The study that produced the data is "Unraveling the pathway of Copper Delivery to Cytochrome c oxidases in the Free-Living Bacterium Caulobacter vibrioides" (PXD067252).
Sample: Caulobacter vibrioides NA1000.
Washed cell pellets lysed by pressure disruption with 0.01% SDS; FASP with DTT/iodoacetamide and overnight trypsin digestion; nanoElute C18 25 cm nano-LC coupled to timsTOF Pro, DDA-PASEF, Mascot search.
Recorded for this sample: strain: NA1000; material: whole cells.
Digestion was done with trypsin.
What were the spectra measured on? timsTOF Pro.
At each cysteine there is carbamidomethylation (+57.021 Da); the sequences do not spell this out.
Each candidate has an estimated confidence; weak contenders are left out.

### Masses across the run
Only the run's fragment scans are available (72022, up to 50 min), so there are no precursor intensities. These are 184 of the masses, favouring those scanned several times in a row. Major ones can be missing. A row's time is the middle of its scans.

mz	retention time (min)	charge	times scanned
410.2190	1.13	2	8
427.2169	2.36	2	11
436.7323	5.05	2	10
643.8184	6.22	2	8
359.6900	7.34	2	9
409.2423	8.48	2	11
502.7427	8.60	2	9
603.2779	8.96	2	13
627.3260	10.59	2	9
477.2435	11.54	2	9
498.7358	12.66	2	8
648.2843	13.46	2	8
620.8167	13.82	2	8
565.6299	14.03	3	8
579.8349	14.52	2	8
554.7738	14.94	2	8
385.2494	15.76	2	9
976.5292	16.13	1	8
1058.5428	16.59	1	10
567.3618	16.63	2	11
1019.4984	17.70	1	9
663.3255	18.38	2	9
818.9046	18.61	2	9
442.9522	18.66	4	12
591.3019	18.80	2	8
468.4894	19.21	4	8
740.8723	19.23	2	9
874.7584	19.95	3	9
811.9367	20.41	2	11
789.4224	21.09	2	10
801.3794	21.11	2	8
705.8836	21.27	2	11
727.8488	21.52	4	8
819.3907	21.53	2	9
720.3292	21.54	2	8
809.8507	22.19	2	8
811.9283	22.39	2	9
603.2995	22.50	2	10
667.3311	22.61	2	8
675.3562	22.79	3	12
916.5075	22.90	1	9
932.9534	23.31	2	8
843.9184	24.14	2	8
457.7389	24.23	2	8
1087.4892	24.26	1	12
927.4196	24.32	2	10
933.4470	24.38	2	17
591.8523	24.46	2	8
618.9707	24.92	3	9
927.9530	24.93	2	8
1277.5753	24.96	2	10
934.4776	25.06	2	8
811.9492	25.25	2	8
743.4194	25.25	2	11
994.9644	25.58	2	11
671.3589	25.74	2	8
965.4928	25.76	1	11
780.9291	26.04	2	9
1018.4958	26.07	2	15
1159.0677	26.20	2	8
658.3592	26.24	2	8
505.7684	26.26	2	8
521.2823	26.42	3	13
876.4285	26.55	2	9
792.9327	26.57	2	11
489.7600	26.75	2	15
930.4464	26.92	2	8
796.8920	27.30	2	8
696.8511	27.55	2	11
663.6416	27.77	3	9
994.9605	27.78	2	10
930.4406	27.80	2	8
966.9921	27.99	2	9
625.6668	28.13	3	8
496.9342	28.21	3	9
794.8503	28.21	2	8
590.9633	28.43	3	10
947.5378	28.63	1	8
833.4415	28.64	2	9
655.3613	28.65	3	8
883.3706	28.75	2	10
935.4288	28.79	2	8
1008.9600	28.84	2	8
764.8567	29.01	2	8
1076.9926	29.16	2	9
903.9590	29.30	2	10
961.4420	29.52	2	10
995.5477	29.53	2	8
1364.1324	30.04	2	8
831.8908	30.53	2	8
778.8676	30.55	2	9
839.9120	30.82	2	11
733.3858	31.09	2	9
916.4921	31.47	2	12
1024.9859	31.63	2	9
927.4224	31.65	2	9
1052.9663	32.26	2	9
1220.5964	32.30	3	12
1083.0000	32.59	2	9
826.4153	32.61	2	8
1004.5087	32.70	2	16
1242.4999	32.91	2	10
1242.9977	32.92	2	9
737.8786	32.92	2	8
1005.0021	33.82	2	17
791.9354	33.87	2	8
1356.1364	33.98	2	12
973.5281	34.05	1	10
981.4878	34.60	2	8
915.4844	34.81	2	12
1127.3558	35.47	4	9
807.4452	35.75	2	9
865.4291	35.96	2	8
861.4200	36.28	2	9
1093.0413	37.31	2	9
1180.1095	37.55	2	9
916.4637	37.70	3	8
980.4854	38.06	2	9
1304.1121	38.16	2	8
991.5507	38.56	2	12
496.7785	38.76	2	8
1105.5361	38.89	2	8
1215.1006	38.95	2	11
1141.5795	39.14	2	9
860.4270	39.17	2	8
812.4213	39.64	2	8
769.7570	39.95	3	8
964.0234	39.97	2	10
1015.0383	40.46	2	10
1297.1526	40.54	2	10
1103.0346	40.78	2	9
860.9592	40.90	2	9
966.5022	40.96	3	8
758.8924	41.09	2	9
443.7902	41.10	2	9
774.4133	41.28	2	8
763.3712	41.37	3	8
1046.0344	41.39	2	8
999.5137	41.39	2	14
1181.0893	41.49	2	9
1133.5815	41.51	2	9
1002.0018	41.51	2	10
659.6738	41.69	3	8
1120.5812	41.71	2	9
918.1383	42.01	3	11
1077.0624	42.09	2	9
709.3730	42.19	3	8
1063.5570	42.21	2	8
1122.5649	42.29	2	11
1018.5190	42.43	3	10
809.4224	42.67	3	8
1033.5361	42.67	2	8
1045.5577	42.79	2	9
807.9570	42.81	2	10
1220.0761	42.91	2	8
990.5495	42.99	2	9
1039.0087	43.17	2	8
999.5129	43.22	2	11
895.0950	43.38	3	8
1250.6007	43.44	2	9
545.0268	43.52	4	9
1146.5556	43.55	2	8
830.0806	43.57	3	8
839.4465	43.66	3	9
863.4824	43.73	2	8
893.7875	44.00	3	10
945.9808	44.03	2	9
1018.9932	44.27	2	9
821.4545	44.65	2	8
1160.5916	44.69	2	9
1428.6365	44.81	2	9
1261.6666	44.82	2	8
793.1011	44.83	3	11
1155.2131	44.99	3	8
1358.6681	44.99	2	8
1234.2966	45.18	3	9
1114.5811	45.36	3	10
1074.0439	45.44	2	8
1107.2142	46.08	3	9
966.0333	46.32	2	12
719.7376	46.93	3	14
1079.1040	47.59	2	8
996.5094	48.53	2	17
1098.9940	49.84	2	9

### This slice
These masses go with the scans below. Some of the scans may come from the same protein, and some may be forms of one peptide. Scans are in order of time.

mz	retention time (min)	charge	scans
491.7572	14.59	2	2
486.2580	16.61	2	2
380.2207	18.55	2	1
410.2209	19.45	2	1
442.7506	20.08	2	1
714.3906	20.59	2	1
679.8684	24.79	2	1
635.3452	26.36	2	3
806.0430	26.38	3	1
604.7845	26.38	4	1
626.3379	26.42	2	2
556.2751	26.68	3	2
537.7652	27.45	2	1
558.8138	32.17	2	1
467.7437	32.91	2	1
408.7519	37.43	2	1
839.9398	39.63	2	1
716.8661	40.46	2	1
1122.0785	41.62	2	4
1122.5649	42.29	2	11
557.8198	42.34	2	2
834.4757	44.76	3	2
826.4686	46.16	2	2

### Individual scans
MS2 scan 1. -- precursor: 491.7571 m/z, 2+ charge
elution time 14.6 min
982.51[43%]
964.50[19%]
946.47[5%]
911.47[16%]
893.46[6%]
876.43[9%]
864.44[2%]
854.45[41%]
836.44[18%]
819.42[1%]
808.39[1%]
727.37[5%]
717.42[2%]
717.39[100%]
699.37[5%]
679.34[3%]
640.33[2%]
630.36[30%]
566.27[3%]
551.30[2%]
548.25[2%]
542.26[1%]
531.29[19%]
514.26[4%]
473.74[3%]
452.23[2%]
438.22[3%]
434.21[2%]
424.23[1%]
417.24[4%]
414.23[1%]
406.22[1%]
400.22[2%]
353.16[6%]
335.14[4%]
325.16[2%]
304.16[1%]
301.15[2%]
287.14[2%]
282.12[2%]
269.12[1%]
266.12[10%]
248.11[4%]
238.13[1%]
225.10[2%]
Interpreted peaks: 225.10 is int HS, 238.13 is a3, 248.11 is b3-H2O, 266.12 is b3, 282.12 is int GHS, 287.14 is y2-NH3, 301.15 is int SVN, 304.16 is y2, 325.16 is a4, 335.14 is b4-H2O, 353.16 is b4, 400.22 is y3-NH3, 414.23 is int SVNL, 417.24 is y3, 424.23 is a5, 434.21 is b5-H2O, 452.23 is b5, 514.26 is y4-NH3, 531.29 is y4, 566.27 is b6, 630.36 is y5, 699.37 is y6-H2O, 717.39 is y6, 808.39 is b8, 836.44 is y7-H2O, 854.45 is y7, 893.46 is y8-H2O, 911.47 is y8, 982.51 is parent
Top hit: AGHSVNLER
ID confidence: 99%
Protein: Riboflavin synthase (CCNA_00930, A0A0H3C6P4)

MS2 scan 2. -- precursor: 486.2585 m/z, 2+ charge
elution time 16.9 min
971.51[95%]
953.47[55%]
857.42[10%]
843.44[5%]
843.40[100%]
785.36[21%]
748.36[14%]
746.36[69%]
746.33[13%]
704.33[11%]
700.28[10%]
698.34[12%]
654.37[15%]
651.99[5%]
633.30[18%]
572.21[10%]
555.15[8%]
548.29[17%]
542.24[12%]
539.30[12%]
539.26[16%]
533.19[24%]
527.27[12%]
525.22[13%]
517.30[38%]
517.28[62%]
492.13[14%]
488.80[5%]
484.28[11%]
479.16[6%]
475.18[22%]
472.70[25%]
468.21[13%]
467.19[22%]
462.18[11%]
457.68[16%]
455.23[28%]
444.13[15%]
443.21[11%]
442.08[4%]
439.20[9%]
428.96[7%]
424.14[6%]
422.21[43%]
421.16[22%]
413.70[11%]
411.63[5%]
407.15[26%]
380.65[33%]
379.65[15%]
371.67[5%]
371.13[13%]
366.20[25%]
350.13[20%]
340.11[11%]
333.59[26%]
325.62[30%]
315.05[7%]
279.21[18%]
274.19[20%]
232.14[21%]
Interpreted peaks: 274.19 is y2, 413.70 is y7-NH3++, 422.21 is y7++, 455.23 is b4, 517.28 is y4, 746.36 is y6, 843.40 is y7, 971.51 is parent
Top hit: KPNN[+0.9840]GWVR
ID confidence: 90%
Protein: Inner membrane-spanning protein YciB (yciB, A0A0H3CE37)

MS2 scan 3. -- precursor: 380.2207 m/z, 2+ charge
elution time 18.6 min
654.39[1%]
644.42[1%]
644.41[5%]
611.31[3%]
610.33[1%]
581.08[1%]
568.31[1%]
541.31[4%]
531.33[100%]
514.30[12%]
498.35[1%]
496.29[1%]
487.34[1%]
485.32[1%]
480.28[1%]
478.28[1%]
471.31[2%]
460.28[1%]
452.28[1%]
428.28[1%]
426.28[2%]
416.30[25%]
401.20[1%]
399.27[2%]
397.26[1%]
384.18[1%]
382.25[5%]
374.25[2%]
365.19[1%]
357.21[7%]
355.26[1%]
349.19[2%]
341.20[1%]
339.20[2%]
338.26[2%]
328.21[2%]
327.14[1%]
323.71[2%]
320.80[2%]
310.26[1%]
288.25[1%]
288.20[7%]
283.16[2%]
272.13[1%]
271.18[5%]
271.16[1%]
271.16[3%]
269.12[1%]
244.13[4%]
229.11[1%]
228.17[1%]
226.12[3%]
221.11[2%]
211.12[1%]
Interpreted peaks: 226.12 is int ATA-H2O, 229.11 is b2, 244.13 is int ATA, 271.18 is y2-NH3, 288.20 is y2, 401.20 is b4, 460.28 is y4, 514.30 is y5-NH3, 531.33 is y5, 644.41 is y6
Top hit: DLATALR
ID confidence: 90%
Protein: Conserved hypothetical membrane protein (CCNA_02921, A0A0H3CBS8)

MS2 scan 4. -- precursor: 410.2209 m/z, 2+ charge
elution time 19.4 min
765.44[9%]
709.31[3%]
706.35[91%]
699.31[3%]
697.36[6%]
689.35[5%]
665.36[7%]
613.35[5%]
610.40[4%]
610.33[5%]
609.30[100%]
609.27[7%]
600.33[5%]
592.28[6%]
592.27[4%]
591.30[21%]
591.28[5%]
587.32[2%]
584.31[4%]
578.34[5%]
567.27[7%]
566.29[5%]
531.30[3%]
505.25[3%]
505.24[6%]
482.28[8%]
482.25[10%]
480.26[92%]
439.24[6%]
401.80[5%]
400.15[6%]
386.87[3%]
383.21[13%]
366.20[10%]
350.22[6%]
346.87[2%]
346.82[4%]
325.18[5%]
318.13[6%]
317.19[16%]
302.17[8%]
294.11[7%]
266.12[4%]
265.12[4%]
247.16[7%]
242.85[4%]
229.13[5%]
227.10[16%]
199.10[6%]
Interpreted peaks: 227.10 is int PE, 229.13 is y2-NH3, 317.19 is y3, 480.26 is y4, 591.30 is y5-H2O, 592.27 is y5-NH3, 609.30 is y5, 706.35 is y6
Top hit: IPEYAAR
ID confidence: 99%
Protein: UDP-glucose:undecaprenyl-phosphate glucose-1-phosphate transferase (pssY, Q9ABR0)

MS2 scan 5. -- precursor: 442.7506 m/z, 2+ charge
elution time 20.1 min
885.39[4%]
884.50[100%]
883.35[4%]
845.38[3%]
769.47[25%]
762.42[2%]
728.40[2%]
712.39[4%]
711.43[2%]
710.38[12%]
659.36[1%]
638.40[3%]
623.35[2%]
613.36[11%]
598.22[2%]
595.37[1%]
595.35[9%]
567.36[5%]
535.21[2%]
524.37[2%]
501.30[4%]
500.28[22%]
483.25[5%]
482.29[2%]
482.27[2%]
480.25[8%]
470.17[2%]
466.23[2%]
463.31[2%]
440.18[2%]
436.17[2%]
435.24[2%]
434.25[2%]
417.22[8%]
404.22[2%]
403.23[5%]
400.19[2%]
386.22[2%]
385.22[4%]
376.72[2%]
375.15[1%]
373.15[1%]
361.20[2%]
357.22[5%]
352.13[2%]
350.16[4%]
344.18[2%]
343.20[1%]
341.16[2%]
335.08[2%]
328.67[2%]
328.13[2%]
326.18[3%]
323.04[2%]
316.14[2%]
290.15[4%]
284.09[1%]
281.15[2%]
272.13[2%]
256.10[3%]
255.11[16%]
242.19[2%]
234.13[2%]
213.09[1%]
Interpreted peaks: 255.11 is b2-NH3, 272.13 is b2, 290.15 is y2, 357.22 is a3, 376.72 is y6-NH3++, 385.22 is b3, 403.23 is y3, 482.27 is b4, 483.25 is y4-NH3, 500.28 is y4, 567.36 is a5, 595.35 is b5, 613.36 is y5, 710.38 is b6, 769.47 is y6, 884.50 is parent
Top hit: DRIPLDR
ID confidence: 99%
Protein: Conserved hypothetical membrane protein (CCNA_02921, A0A0H3CBS8)

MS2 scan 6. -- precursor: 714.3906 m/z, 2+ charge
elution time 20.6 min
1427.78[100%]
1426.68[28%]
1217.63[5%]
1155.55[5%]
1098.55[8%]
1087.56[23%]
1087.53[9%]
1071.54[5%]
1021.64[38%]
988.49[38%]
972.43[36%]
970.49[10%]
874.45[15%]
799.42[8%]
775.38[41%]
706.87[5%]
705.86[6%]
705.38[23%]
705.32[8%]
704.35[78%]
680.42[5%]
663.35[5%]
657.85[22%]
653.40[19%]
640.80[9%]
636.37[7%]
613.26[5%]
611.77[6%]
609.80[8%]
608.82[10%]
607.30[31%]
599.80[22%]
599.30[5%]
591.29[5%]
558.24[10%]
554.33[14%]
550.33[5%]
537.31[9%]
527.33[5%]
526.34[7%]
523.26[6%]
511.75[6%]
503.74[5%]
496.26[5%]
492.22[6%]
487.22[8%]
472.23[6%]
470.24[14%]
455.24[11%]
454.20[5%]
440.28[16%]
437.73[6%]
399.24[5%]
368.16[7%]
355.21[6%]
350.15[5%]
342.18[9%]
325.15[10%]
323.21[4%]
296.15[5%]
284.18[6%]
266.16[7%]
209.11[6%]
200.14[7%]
Interpreted peaks: 266.16 is y2-H2O, 323.21 is b3-H2O, 350.15 is int PHD, 355.21 is y3, 437.73 is y8++, 440.28 is b4, 470.24 is y4, 537.31 is b5-NH3, 554.33 is b5, 558.24 is int PHDAH, 599.80 is y11-NH3++, 607.30 is y5, 636.37 is b6-NH3, 653.40 is b6, 657.85 is y12++, 704.35 is y6, 705.38 is parent-H2O++, 775.38 is y7, 874.45 is y8, 970.49 is y9-H2O, 988.49 is y9, 1087.56 is y10, 1427.78 is parent
Top hit: LVQVNVAPHDAHK
ID confidence: 99%
Protein: Myo-inositol catabolism protein IolD (iolD, A0A0H3C735)

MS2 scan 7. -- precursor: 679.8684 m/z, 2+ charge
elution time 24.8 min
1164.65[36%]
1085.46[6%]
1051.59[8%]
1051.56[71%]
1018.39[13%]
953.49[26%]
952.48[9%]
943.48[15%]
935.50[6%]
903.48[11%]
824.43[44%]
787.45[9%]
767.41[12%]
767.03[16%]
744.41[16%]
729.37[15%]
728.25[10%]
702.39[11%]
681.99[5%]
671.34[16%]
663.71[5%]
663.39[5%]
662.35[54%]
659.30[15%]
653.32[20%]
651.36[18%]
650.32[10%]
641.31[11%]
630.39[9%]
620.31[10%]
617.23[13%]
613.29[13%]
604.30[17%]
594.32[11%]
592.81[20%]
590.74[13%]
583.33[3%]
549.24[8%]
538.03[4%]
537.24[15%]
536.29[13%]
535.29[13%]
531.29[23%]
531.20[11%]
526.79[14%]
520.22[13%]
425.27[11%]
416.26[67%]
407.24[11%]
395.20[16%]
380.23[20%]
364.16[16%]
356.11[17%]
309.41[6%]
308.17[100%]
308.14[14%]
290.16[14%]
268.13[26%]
Interpreted peaks: 290.16 is b3-H2O, 308.17 is b3, 407.24 is b4, 416.26 is y4, 531.29 is y5, 535.29 is b5, 592.81 is b12++, 651.36 is y12++, 671.34 is parent-NH3++, 729.37 is b7, 767.41 is y7, 824.43 is y8, 943.48 is b9, 952.48 is y9, 1051.56 is y10, 1164.65 is y11
Top hit: GHLVQGHVDGLAR
ID confidence: 99%
Protein: Riboflavin synthase (CCNA_00930, A0A0H3C6P4)

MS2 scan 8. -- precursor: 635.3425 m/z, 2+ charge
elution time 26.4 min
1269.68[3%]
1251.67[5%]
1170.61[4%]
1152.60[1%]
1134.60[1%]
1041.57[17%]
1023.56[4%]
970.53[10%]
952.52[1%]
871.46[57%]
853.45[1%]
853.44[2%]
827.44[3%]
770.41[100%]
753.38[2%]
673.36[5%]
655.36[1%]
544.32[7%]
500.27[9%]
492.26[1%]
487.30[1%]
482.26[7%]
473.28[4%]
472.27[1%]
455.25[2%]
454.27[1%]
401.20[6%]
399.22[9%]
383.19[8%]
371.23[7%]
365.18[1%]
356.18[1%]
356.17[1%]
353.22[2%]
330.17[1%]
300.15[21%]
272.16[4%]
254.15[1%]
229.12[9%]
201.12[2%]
Interpreted peaks: 201.12 is a2, 229.12 is b2, 272.16 is a3, 300.15 is b3, 371.23 is a4, 399.22 is b4, 401.20 is int EAVT, 473.28 is y5, 482.26 is b5-H2O, 500.27 is b5, 544.32 is y6, 655.36 is y7-H2O, 673.36 is y7, 753.38 is y8-NH3, 770.41 is y8, 853.45 is y9-H2O, 871.46 is y9, 952.52 is y10-H2O, 970.53 is y10, 1023.56 is y11-H2O, 1041.57 is y11, 1152.60 is y12-H2O, 1170.61 is y12, 1269.68 is parent
Top hit: VEAVTPEAGGALR
ID confidence: 99%
Protein: Riboflavin synthase (CCNA_00930, A0A0H3C6P4)

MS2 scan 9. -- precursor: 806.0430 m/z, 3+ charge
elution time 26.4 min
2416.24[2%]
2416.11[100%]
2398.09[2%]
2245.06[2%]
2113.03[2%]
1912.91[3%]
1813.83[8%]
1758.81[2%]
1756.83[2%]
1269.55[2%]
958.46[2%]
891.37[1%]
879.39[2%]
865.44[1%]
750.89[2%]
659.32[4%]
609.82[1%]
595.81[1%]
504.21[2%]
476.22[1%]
Interpreted peaks: 476.22 is a5, 504.21 is b5, 609.82 is b12++, 659.32 is y5, 879.39 is b17++, 1269.55 is y11, 1756.83 is y15, 1813.83 is y16, 1912.91 is y17, 2113.03 is y19, 2416.11 is parent
Top hit: GDMSLVGPRPHATAHDDYYSAR
ID confidence: 90%
Protein: UDP-glucose:undecaprenyl-phosphate glucose-1-phosphate transferase (pssY, Q9ABR0)

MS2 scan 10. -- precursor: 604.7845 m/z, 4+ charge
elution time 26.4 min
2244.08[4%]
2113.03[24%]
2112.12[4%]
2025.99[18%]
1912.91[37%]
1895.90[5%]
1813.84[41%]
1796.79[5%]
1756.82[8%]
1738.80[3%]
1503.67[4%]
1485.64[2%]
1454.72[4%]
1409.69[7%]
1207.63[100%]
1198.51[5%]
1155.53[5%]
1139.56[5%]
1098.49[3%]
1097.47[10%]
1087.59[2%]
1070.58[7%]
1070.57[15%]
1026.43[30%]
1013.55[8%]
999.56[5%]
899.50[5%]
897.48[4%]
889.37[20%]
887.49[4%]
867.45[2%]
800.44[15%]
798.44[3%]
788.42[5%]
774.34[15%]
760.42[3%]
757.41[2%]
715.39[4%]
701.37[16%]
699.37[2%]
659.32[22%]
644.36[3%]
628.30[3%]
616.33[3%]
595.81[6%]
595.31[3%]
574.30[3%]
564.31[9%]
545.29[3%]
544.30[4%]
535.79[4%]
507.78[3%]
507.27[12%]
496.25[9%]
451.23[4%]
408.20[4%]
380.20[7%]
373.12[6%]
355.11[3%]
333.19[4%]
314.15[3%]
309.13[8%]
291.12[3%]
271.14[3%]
Same neutral mass as scan 9, at another charge and at about the same time. Shared peaks include scan 9's y5, y15, y16, y17 and y19.
Interpreted peaks: 333.19 is y3, 373.12 is b4-H2O, 496.25 is y4, 659.32 is y5, 774.34 is y6, 889.37 is y7, 1026.43 is y8, 1097.47 is y9, 1198.51 is y10, 1485.64 is y13-H2O, 1503.67 is y13, 1738.80 is y15-H2O, 1756.82 is y15, 1813.84 is y16, 1895.90 is y17-NH3, 1912.91 is y17, 2025.99 is y18, 2113.03 is y19, 2244.08 is y20
Top hit: GDMSLVGPRPHATAHDDYYSAR
ID confidence: 99%
Protein: UDP-glucose:undecaprenyl-phosphate glucose-1-phosphate transferase (pssY, Q9ABR0)
Another precursor seems to contribute: HGNVVHLFER, 2+, precursor 604.32. Ions: 408.20 is b4, 451.23 is y3, 507.27 is b5, 564.31 is y4, 701.37 is y5, 757.41 is b7, 800.44 is y6, 899.50 is y7, 1013.55 is y8, 1070.57 is y9

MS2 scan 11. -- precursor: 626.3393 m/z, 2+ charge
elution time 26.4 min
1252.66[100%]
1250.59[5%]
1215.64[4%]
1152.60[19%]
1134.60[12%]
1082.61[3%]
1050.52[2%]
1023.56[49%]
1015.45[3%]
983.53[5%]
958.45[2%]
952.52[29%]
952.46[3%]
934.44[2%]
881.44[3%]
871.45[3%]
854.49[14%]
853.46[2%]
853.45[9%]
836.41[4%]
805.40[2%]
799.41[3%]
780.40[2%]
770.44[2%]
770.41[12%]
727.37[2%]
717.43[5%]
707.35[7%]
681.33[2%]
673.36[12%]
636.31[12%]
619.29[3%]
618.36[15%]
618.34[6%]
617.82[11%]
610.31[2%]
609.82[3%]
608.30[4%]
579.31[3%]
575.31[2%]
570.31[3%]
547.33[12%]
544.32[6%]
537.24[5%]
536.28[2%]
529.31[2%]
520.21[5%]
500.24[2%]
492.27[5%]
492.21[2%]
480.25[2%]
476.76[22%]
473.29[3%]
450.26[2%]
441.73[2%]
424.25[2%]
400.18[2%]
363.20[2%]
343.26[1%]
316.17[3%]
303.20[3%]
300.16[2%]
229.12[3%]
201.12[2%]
Against scan 8, the neutral mass is about 18.01 Da lighter. The peaks in common include scan 8's b2, b3, y5, y6, y7 and y8. Moved by the same mass: scan 8's y9 to 853.45, y10 to 952.52, y11 to 1023.56, y12 to 1152.60.
Interpreted peaks: 201.12 is a2, 229.12 is b2, 300.16 is b3, 473.29 is y5, 476.76 is y10++, 544.32 is y6, 579.31 is b6, 617.82 is parent-NH3++, 673.36 is y7, 770.41 is y8, 836.41 is b9, 853.45 is y9, 952.52 is y10, 1023.56 is y11, 1134.60 is y12-H2O, 1152.60 is y12
Top hit: VEAVT[-18.0106]PEAGGALR
ID confidence: 85%
Competing matches: another sequence or form (confidence 15%)
Protein: Riboflavin synthase (CCNA_00930, A0A0H3C6P4)

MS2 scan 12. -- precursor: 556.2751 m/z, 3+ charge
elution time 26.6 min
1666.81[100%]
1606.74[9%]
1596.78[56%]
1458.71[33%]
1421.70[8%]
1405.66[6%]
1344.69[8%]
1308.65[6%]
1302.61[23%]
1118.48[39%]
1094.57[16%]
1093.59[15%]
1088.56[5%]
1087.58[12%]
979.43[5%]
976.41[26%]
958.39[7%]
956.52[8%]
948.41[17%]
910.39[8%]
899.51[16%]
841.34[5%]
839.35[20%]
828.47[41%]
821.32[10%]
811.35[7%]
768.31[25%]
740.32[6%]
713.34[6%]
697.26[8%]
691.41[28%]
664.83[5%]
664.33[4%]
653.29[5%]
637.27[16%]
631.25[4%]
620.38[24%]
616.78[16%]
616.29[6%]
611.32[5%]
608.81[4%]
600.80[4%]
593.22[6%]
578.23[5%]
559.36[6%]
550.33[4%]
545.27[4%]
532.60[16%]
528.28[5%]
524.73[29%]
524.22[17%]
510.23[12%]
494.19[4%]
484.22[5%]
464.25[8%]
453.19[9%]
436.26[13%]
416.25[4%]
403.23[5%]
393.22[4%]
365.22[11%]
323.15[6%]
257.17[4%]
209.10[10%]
Interpreted peaks: 209.10 is b2, 323.15 is b3, 365.22 is y3, 393.22 is int HAAI, 436.26 is y4, 524.22 is b10++, 532.60 is y15+++, 616.29 is b12++, 620.38 is y6, 637.27 is b6, 664.33 is y13-NH3++, 664.83 is y13-NH3++ iso1, 691.41 is y7, 740.32 is a7, 768.31 is b7, 821.32 is b8-H2O, 828.47 is y8, 839.35 is b8, 899.51 is y9, 948.41 is a9, 958.39 is b9-H2O, 976.41 is b9, 1087.58 is y11, 1118.48 is b11, 1302.61 is b13, 1344.69 is y13, 1458.71 is y14, 1666.81 is parent
Top hit: AHNEQGMAHAAIAFAK
ID confidence: 99%
Protein: Myo-inositol catabolism protein IolD (iolD, A0A0H3C735)

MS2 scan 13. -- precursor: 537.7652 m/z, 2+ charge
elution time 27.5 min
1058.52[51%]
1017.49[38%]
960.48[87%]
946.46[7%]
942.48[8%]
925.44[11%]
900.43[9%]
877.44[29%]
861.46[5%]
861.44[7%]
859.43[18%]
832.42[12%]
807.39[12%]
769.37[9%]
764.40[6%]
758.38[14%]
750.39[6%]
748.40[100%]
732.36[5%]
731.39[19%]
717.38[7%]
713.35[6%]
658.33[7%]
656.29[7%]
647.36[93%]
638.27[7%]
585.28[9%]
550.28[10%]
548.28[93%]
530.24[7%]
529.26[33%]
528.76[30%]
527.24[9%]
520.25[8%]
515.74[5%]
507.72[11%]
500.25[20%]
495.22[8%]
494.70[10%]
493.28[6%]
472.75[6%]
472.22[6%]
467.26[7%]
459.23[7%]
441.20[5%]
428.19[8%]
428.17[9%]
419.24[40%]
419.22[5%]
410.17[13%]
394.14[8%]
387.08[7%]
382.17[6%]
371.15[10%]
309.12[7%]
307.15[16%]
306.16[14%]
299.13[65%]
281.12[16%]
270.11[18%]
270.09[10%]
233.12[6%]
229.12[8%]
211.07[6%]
Interpreted peaks: 270.11 is int GT[-18.0106]E, 306.16 is y2, 309.12 is b4-H2O, 371.15 is int GT[-18.0106]ET, 410.17 is b5-H2O, 419.24 is y3, 428.17 is b5, 472.22 is y8-NH3++, 500.25 is y9-H2O++, 527.24 is b6, 528.76 is parent-H2O++, 529.26 is parent-NH3++, 548.28 is y4, 638.27 is b7-H2O, 647.36 is y5, 656.29 is b7, 748.40 is y6, 769.37 is b8, 859.43 is y7-H2O, 877.44 is y7, 942.48 is y8-H2O, 960.48 is y8, 1017.49 is y9
Top hit: GGT[-18.0106]ETVELMR
ID confidence: 85%
Competing matches: another sequence or form (confidence 15%)
Protein: UDP-glucose:undecaprenyl-phosphate glucose-1-phosphate transferase (pssY, Q9ABR0)

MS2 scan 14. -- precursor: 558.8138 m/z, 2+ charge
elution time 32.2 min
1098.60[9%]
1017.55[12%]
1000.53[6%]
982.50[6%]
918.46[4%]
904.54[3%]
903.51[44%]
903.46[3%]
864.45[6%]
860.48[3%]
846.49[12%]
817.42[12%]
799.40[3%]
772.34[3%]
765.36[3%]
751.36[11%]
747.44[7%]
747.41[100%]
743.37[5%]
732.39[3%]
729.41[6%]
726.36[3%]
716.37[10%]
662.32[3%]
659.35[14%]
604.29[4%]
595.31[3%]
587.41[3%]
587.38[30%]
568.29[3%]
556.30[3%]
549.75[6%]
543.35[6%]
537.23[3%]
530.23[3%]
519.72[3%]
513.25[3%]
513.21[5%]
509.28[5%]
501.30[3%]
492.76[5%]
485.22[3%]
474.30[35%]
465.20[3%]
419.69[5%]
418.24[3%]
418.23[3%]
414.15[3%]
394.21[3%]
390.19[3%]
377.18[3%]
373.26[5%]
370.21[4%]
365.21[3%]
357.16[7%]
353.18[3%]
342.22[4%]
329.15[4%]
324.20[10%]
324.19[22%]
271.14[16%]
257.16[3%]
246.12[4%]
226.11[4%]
Interpreted peaks: 257.16 is y2-NH3, 271.14 is b3, 353.18 is b4-NH3, 365.21 is y6-H2O++, 370.21 is b4, 373.26 is y3, 474.30 is y4, 509.28 is y9++, 513.21 is b5-NH3, 587.38 is y5, 726.36 is b7-H2O, 729.41 is y6-H2O, 747.41 is y6, 846.49 is y7, 903.51 is y8, 1000.53 is y9-NH3, 1017.55 is y9
Top hit: VNGVCLTVVR
ID confidence: 99%
Protein: Riboflavin synthase (CCNA_00930, A0A0H3C6P4)

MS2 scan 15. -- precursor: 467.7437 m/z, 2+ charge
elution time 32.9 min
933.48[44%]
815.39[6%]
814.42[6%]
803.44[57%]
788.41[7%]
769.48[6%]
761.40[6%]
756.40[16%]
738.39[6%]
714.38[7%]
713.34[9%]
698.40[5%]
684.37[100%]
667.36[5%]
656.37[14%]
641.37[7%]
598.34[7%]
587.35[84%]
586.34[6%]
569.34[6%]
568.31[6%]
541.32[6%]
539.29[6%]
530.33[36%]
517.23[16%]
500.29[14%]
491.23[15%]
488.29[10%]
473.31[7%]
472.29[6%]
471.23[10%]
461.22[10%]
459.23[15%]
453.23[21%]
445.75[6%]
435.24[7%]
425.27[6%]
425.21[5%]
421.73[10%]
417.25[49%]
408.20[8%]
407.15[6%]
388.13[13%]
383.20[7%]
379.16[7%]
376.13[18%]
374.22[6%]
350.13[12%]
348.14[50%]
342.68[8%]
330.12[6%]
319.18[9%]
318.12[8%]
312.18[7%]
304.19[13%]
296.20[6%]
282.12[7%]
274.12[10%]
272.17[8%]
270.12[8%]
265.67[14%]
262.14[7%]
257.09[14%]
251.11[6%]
Interpreted peaks: 265.67 is y4++, 274.12 is int FS[-18.0106]G, 348.14 is b3, 417.25 is y3, 459.23 is parent-NH3++, 530.33 is y4, 569.34 is y5-H2O, 587.35 is y5, 656.37 is y6, 803.44 is y7
Top hit: MFS[-18.0106]GIIER
ID confidence: 90%
Protein: Riboflavin synthase (CCNA_00930, A0A0H3C6P4)

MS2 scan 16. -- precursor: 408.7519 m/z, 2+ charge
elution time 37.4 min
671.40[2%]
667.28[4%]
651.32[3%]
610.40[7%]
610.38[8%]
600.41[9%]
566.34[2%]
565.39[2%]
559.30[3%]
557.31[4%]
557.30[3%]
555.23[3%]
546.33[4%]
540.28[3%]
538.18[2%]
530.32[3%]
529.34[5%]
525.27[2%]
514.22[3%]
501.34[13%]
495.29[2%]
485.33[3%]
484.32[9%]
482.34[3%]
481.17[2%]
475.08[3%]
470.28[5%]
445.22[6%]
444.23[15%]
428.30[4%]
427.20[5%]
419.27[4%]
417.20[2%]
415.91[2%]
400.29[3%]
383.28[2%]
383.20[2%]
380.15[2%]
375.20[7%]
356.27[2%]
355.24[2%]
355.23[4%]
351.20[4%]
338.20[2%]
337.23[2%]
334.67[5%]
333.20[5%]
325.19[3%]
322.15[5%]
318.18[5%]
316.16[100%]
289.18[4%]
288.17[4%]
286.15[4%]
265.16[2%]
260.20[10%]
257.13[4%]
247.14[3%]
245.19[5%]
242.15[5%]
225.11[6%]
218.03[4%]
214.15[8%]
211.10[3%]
Interpreted peaks: 242.15 is int QI, 260.20 is y2, 355.24 is int QIL, 427.20 is b4-NH3, 444.23 is b4, 484.32 is y4-NH3, 501.34 is y4, 557.31 is b5
Top hit: APFQILK
ID confidence: 65%
Competing matches: another sequence or form (confidence 35%)
Protein: UDP-glucose:undecaprenyl-phosphate glucose-1-phosphate transferase (pssY, Q9ABR0), if the peptide is right

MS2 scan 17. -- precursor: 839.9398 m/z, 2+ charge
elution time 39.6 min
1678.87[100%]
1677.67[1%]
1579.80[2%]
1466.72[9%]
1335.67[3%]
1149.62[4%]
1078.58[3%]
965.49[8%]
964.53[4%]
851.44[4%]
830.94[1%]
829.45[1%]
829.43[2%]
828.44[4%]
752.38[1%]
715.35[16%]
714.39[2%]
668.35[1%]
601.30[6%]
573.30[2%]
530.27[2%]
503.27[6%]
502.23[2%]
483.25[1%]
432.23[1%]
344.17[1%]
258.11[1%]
Interpreted peaks: 258.11 is int GEA, 344.17 is y2-NH3, 432.23 is y3, 483.25 is y8++, 503.27 is y4, 530.27 is b5, 573.30 is a6, 601.30 is b6, 668.35 is y12++, 714.39 is b7, 715.35 is y6, 828.44 is y7, 830.94 is parent-H2O++, 851.44 is b8, 964.53 is b9, 965.49 is y8, 1078.58 is y9, 1149.62 is y10, 1335.67 is y12, 1466.72 is y13, 1579.80 is y14, 1678.87 is parent
Top hit: VIMGEALHLPDAAWR
ID confidence: 99%
Protein: Inner membrane-spanning protein YciB (yciB, A0A0H3CE37)

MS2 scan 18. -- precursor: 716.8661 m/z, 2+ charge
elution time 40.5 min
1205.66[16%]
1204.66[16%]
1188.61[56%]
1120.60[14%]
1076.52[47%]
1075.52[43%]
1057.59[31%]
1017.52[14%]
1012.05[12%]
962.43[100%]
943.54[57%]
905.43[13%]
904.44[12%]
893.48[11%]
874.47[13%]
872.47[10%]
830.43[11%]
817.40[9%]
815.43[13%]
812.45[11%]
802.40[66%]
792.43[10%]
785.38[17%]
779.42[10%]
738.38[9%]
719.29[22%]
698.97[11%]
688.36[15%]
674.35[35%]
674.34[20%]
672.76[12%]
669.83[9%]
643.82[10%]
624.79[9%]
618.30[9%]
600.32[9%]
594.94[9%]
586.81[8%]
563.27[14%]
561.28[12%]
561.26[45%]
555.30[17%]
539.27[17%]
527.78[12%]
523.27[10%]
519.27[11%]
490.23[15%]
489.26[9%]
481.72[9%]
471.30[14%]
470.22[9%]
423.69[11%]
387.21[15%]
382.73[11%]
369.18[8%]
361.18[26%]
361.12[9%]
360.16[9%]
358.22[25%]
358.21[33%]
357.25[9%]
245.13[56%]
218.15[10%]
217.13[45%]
Interpreted peaks: 217.13 is a2, 245.13 is b2, 358.22 is b3, 361.18 is y3, 471.30 is b4, 481.72 is y8++, 490.23 is y4, 561.26 is y5, 674.34 is y6, 785.38 is y7-NH3, 802.40 is y7, 872.47 is b7, 962.43 is y8, 1075.52 is y9, 1076.52 is y9 iso1, 1188.61 is y10
Top hit: LMILCQLAEGER
ID confidence: 99%
Protein: ArsR-family transcriptional regulator (CCNA_02957, A0A0H3CDJ3)

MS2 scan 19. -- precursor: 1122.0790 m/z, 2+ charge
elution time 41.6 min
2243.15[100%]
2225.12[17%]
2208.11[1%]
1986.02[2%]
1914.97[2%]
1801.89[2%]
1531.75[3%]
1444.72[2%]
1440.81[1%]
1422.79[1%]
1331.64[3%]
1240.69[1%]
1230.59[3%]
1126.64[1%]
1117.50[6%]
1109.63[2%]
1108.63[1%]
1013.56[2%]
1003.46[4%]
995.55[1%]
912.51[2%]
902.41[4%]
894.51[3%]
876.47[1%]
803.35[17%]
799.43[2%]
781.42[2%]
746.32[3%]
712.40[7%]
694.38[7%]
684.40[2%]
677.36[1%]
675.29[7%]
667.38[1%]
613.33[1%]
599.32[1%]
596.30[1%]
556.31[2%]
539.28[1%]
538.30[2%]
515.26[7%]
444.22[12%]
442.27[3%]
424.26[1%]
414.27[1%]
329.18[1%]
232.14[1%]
Interpreted peaks: 232.14 is y2, 329.18 is b4, 414.27 is a5, 424.26 is b5-H2O, 442.27 is b5, 444.22 is y4, 515.26 is y5, 538.30 is b6-H2O, 539.28 is b6-NH3, 556.31 is b6, 596.30 is b7-NH3, 613.33 is b7, 675.29 is y6, 684.40 is a8, 712.40 is b8, 746.32 is y7, 781.42 is b9-H2O, 799.43 is b9, 803.35 is y8, 894.51 is b10-H2O, 902.41 is y9, 912.51 is b10, 995.55 is b11-H2O, 1003.46 is y10, 1013.56 is b11, 1108.63 is b12-H2O, 1117.50 is y11, 1126.64 is b12, 1230.59 is y12, 1240.69 is b13, 1331.64 is y13, 1422.79 is b15-H2O, 1440.81 is b15, 1444.72 is y14, 1531.75 is y15, 1801.89 is y18, 1914.97 is y19, 1986.02 is y20, 2243.15 is parent
Top hit: GSIALNGVSLTLNTVGACAPDGR
ID confidence: 99%
Protein: Riboflavin synthase (CCNA_00930, A0A0H3C6P4)

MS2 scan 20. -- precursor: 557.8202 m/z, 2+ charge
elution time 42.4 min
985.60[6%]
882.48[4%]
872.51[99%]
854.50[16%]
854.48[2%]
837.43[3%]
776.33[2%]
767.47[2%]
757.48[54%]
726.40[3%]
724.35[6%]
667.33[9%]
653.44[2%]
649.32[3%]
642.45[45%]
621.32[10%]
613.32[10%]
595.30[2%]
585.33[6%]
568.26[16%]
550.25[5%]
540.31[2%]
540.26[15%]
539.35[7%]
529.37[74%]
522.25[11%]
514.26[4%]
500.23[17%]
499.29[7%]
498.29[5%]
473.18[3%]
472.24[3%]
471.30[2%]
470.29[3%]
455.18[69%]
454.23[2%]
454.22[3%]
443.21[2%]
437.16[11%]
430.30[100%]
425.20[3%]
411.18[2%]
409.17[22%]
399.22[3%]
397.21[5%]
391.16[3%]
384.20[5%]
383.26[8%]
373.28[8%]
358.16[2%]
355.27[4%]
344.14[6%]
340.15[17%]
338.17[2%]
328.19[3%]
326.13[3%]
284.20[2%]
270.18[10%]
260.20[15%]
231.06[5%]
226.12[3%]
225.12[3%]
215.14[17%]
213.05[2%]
Interpreted peaks: 215.14 is a2, 225.12 is b2-H2O, 231.06 is int DD, 260.20 is y2, 270.18 is int LVG, 284.20 is int GLI, 328.19 is int DLV, 340.15 is b3-H2O, 344.14 is int LDD, 355.27 is y3-H2O, 358.16 is b3, 373.28 is y3, 383.26 is int LVGL, 430.30 is y4, 443.21 is int DDLV, 455.18 is b4-H2O, 473.18 is b4, 529.37 is y5, 568.26 is b5-H2O, 642.45 is y6, 667.33 is b6-H2O, 724.35 is b7-H2O, 757.48 is y7, 837.43 is b8-H2O, 854.50 is y8-H2O, 872.51 is y8, 985.60 is y9
Top hit: ELDDLVGLIK
ID confidence: 99%
Protein: Myo-inositol catabolism protein IolD (iolD, A0A0H3C735)

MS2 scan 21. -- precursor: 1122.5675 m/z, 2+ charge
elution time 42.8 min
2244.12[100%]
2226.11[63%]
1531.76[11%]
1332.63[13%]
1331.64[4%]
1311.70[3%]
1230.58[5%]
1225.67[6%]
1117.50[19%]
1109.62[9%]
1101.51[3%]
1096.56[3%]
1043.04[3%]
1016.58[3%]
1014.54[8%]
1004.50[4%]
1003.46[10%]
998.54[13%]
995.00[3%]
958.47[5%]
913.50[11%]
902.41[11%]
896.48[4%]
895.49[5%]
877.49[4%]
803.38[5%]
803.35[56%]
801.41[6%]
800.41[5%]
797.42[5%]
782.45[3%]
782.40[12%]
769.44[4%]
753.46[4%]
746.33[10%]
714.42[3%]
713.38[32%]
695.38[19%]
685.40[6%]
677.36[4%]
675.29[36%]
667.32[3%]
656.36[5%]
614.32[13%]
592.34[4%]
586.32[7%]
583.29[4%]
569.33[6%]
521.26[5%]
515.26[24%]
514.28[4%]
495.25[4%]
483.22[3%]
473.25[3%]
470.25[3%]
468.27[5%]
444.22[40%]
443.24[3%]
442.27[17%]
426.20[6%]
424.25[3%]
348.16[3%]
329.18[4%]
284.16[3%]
Relative to scan 19, the neutral mass is about 0.98 Da heavier. Shared peaks include that scan's y7, y8, y9, y10, y11, y12, y13 and y15. Moved by the same mass: that scan's b7 to 614.32, b8 to 713.38, b9 to 800.41, b10 to 913.50, b11 to 1014.54.
Interpreted peaks: 329.18 is b4, 424.25 is b5-H2O, 426.20 is y4-H2O, 442.27 is b5, 444.22 is y4, 515.26 is y5, 586.32 is a7, 614.32 is b7, 675.29 is y6, 695.38 is b8-H2O, 713.38 is b8, 746.33 is y7, 782.40 is b9-H2O, 800.41 is b9, 803.35 is y8, 895.49 is b10-H2O, 896.48 is b10-NH3, 902.41 is y9, 913.50 is b10, 958.47 is y19++, 1003.46 is y10, 1014.54 is b11, 1109.62 is b12-H2O, 1117.50 is y11, 1230.58 is y12, 1331.64 is y13, 1531.76 is y15, 2244.12 is parent
Top hit: GSIALN[+0.9840]GVSLTLNTVGACAPDGR
ID confidence: 98%
Protein: Riboflavin synthase (CCNA_00930, A0A0H3C6P4)

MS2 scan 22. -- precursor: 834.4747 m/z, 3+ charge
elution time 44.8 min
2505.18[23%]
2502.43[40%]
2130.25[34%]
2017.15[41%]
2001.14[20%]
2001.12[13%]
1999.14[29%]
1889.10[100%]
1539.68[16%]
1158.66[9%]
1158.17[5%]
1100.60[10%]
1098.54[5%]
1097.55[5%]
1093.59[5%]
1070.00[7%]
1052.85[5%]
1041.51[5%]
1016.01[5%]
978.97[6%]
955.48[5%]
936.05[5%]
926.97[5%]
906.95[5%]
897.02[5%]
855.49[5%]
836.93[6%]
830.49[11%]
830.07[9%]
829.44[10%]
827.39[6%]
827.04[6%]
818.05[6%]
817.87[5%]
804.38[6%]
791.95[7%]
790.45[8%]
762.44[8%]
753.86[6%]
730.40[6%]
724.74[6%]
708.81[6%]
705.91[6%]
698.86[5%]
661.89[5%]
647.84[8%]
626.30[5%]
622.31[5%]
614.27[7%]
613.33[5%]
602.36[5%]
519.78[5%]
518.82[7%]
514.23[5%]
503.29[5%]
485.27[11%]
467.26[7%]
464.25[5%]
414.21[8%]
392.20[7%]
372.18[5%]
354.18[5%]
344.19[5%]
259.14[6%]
Interpreted peaks: 344.19 is a4, 354.18 is b4-H2O, 372.18 is b4, 467.26 is b5-H2O, 485.27 is b5, 518.82 is y9++, 613.33 is b6, 661.89 is y12++, 790.45 is y15++, 936.05 is y18-H2O++, 1158.17 is y22++, 1889.10 is y18, 1999.14 is y19-H2O, 2017.15 is y19, 2130.25 is y20
Top hit: SVGQIQPLVGLSQSALSQHLAVLR
ID confidence: 90%
Protein: ArsR-family transcriptional regulator (CCNA_02957, A0A0H3CDJ3)

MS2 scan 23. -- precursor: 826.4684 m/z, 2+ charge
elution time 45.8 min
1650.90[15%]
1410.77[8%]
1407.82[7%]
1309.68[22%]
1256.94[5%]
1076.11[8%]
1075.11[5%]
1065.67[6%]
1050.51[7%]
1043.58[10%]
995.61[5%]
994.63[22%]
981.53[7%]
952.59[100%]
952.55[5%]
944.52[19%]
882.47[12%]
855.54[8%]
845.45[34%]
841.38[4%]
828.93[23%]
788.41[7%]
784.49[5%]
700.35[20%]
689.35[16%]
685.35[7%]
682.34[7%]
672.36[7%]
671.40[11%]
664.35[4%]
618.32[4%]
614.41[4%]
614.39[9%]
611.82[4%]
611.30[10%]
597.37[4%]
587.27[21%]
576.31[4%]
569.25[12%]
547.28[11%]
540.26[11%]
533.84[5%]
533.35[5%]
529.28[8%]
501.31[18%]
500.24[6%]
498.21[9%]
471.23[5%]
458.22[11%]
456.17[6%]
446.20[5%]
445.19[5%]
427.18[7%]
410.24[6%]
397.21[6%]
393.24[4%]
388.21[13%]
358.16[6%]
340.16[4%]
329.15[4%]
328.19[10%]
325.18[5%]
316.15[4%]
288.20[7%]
Interpreted peaks: 288.20 is y2, 316.15 is int SID, 325.18 is b4-H2O, 358.16 is int IDE, 445.19 is int SIDE, 458.22 is b5, 501.31 is y4, 533.35 is y9++, 569.25 is b6-H2O, 587.27 is b6, 597.37 is y5-NH3, 614.39 is y5, 672.36 is a7, 682.34 is b7-H2O, 700.35 is b7, 855.54 is y7, 952.59 is y8, 1065.67 is y9
Top hit: AASIDELPQLLNVLR
ID confidence: 99%
Protein: UDP-glucose:undecaprenyl-phosphate glucose-1-phosphate transferase (pssY, Q9ABR0)

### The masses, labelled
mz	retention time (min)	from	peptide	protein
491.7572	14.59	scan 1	AGHSVNLER	Riboflavin synthase (A0A0H3C6P4)
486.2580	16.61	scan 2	KPNN[+0.9840]GWVR	yciB
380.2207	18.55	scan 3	DLATALR	Conserved hypothetical membrane protein (A0A0H3CBS8)
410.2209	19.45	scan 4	IPEYAAR	pssY
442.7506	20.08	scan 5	DRIPLDR	Conserved hypothetical membrane protein (A0A0H3CBS8)
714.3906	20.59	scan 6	LVQVNVAPHDAHK	iolD
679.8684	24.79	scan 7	GHLVQGHVDGLAR	Riboflavin synthase (A0A0H3C6P4)
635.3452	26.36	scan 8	VEAVTPEAGGALR	Riboflavin synthase (A0A0H3C6P4)
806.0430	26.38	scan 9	GDMSLVGPRPHATAHDDYYSAR	pssY
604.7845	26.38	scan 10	GDMSLVGPRPHATAHDDYYSAR	pssY
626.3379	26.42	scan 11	VEAVT[-18.0106]PEAGGALR	Riboflavin synthase (A0A0H3C6P4)
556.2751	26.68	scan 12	AHNEQGMAHAAIAFAK	iolD
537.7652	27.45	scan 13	GGT[-18.0106]ETVELMR	pssY
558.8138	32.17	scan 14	VNGVCLTVVR	Riboflavin synthase (A0A0H3C6P4)
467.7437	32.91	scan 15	MFS[-18.0106]GIIER	Riboflavin synthase (A0A0H3C6P4)
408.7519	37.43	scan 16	APFQILK (uncertain)	pssY, if the peptide is right
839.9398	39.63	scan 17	VIMGEALHLPDAAWR	yciB
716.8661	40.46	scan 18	LMILCQLAEGER	ArsR-family transcriptional regulator (A0A0H3CDJ3)
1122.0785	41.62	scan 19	GSIALNGVSLTLNTVGACAPDGR	Riboflavin synthase (A0A0H3C6P4)
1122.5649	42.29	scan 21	GSIALN[+0.9840]GVSLTLNTVGACAPDGR	Riboflavin synthase (A0A0H3C6P4)
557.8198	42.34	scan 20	ELDDLVGLIK	iolD
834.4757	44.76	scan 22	SVGQIQPLVGLSQSALSQHLAVLR	ArsR-family transcriptional regulator (A0A0H3CDJ3)
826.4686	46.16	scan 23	AASIDELPQLLNVLR	pssY

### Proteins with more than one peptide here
- Scans 1, 7, 8, 11, 14, 15, 19 and 21: 6 peptides of Riboflavin synthase (CCNA_00930, A0A0H3C6P4). These scans cover residues 1-8, 12-24, 42-51, 77-85, 95-107 and 136-158 of its 205 residues.
- Scans 2 and 17: 2 peptides of Inner membrane-spanning protein YciB (yciB, A0A0H3CE37). These scans cover residues 13-20 and 121-135 of its 206 residues.
- Scans 3 and 5: 2 peptides of Conserved hypothetical membrane protein (CCNA_02921, A0A0H3CBS8). These scans cover residues 106-112 and 131-137 of its 574 residues.
- Scans 4, 9, 10, 13 and 23: 4 peptides of UDP-glucose:undecaprenyl-phosphate glucose-1-phosphate transferase (pssY, Q9ABR0). These scans cover residues 161-204 and 222-231 of its 267 residues. Scan 16 may belong here too.
- Scans 6, 12 and 20: 3 peptides of Myo-inositol catabolism protein IolD (iolD, A0A0H3C735). These scans cover residues 62-77, 218-227 and 324-336 of its 614 residues.
- Scans 18 and 22: 2 peptides of ArsR-family transcriptional regulator (CCNA_02957, A0A0H3CDJ3). These scans cover residues 32-67 of its 120 residues.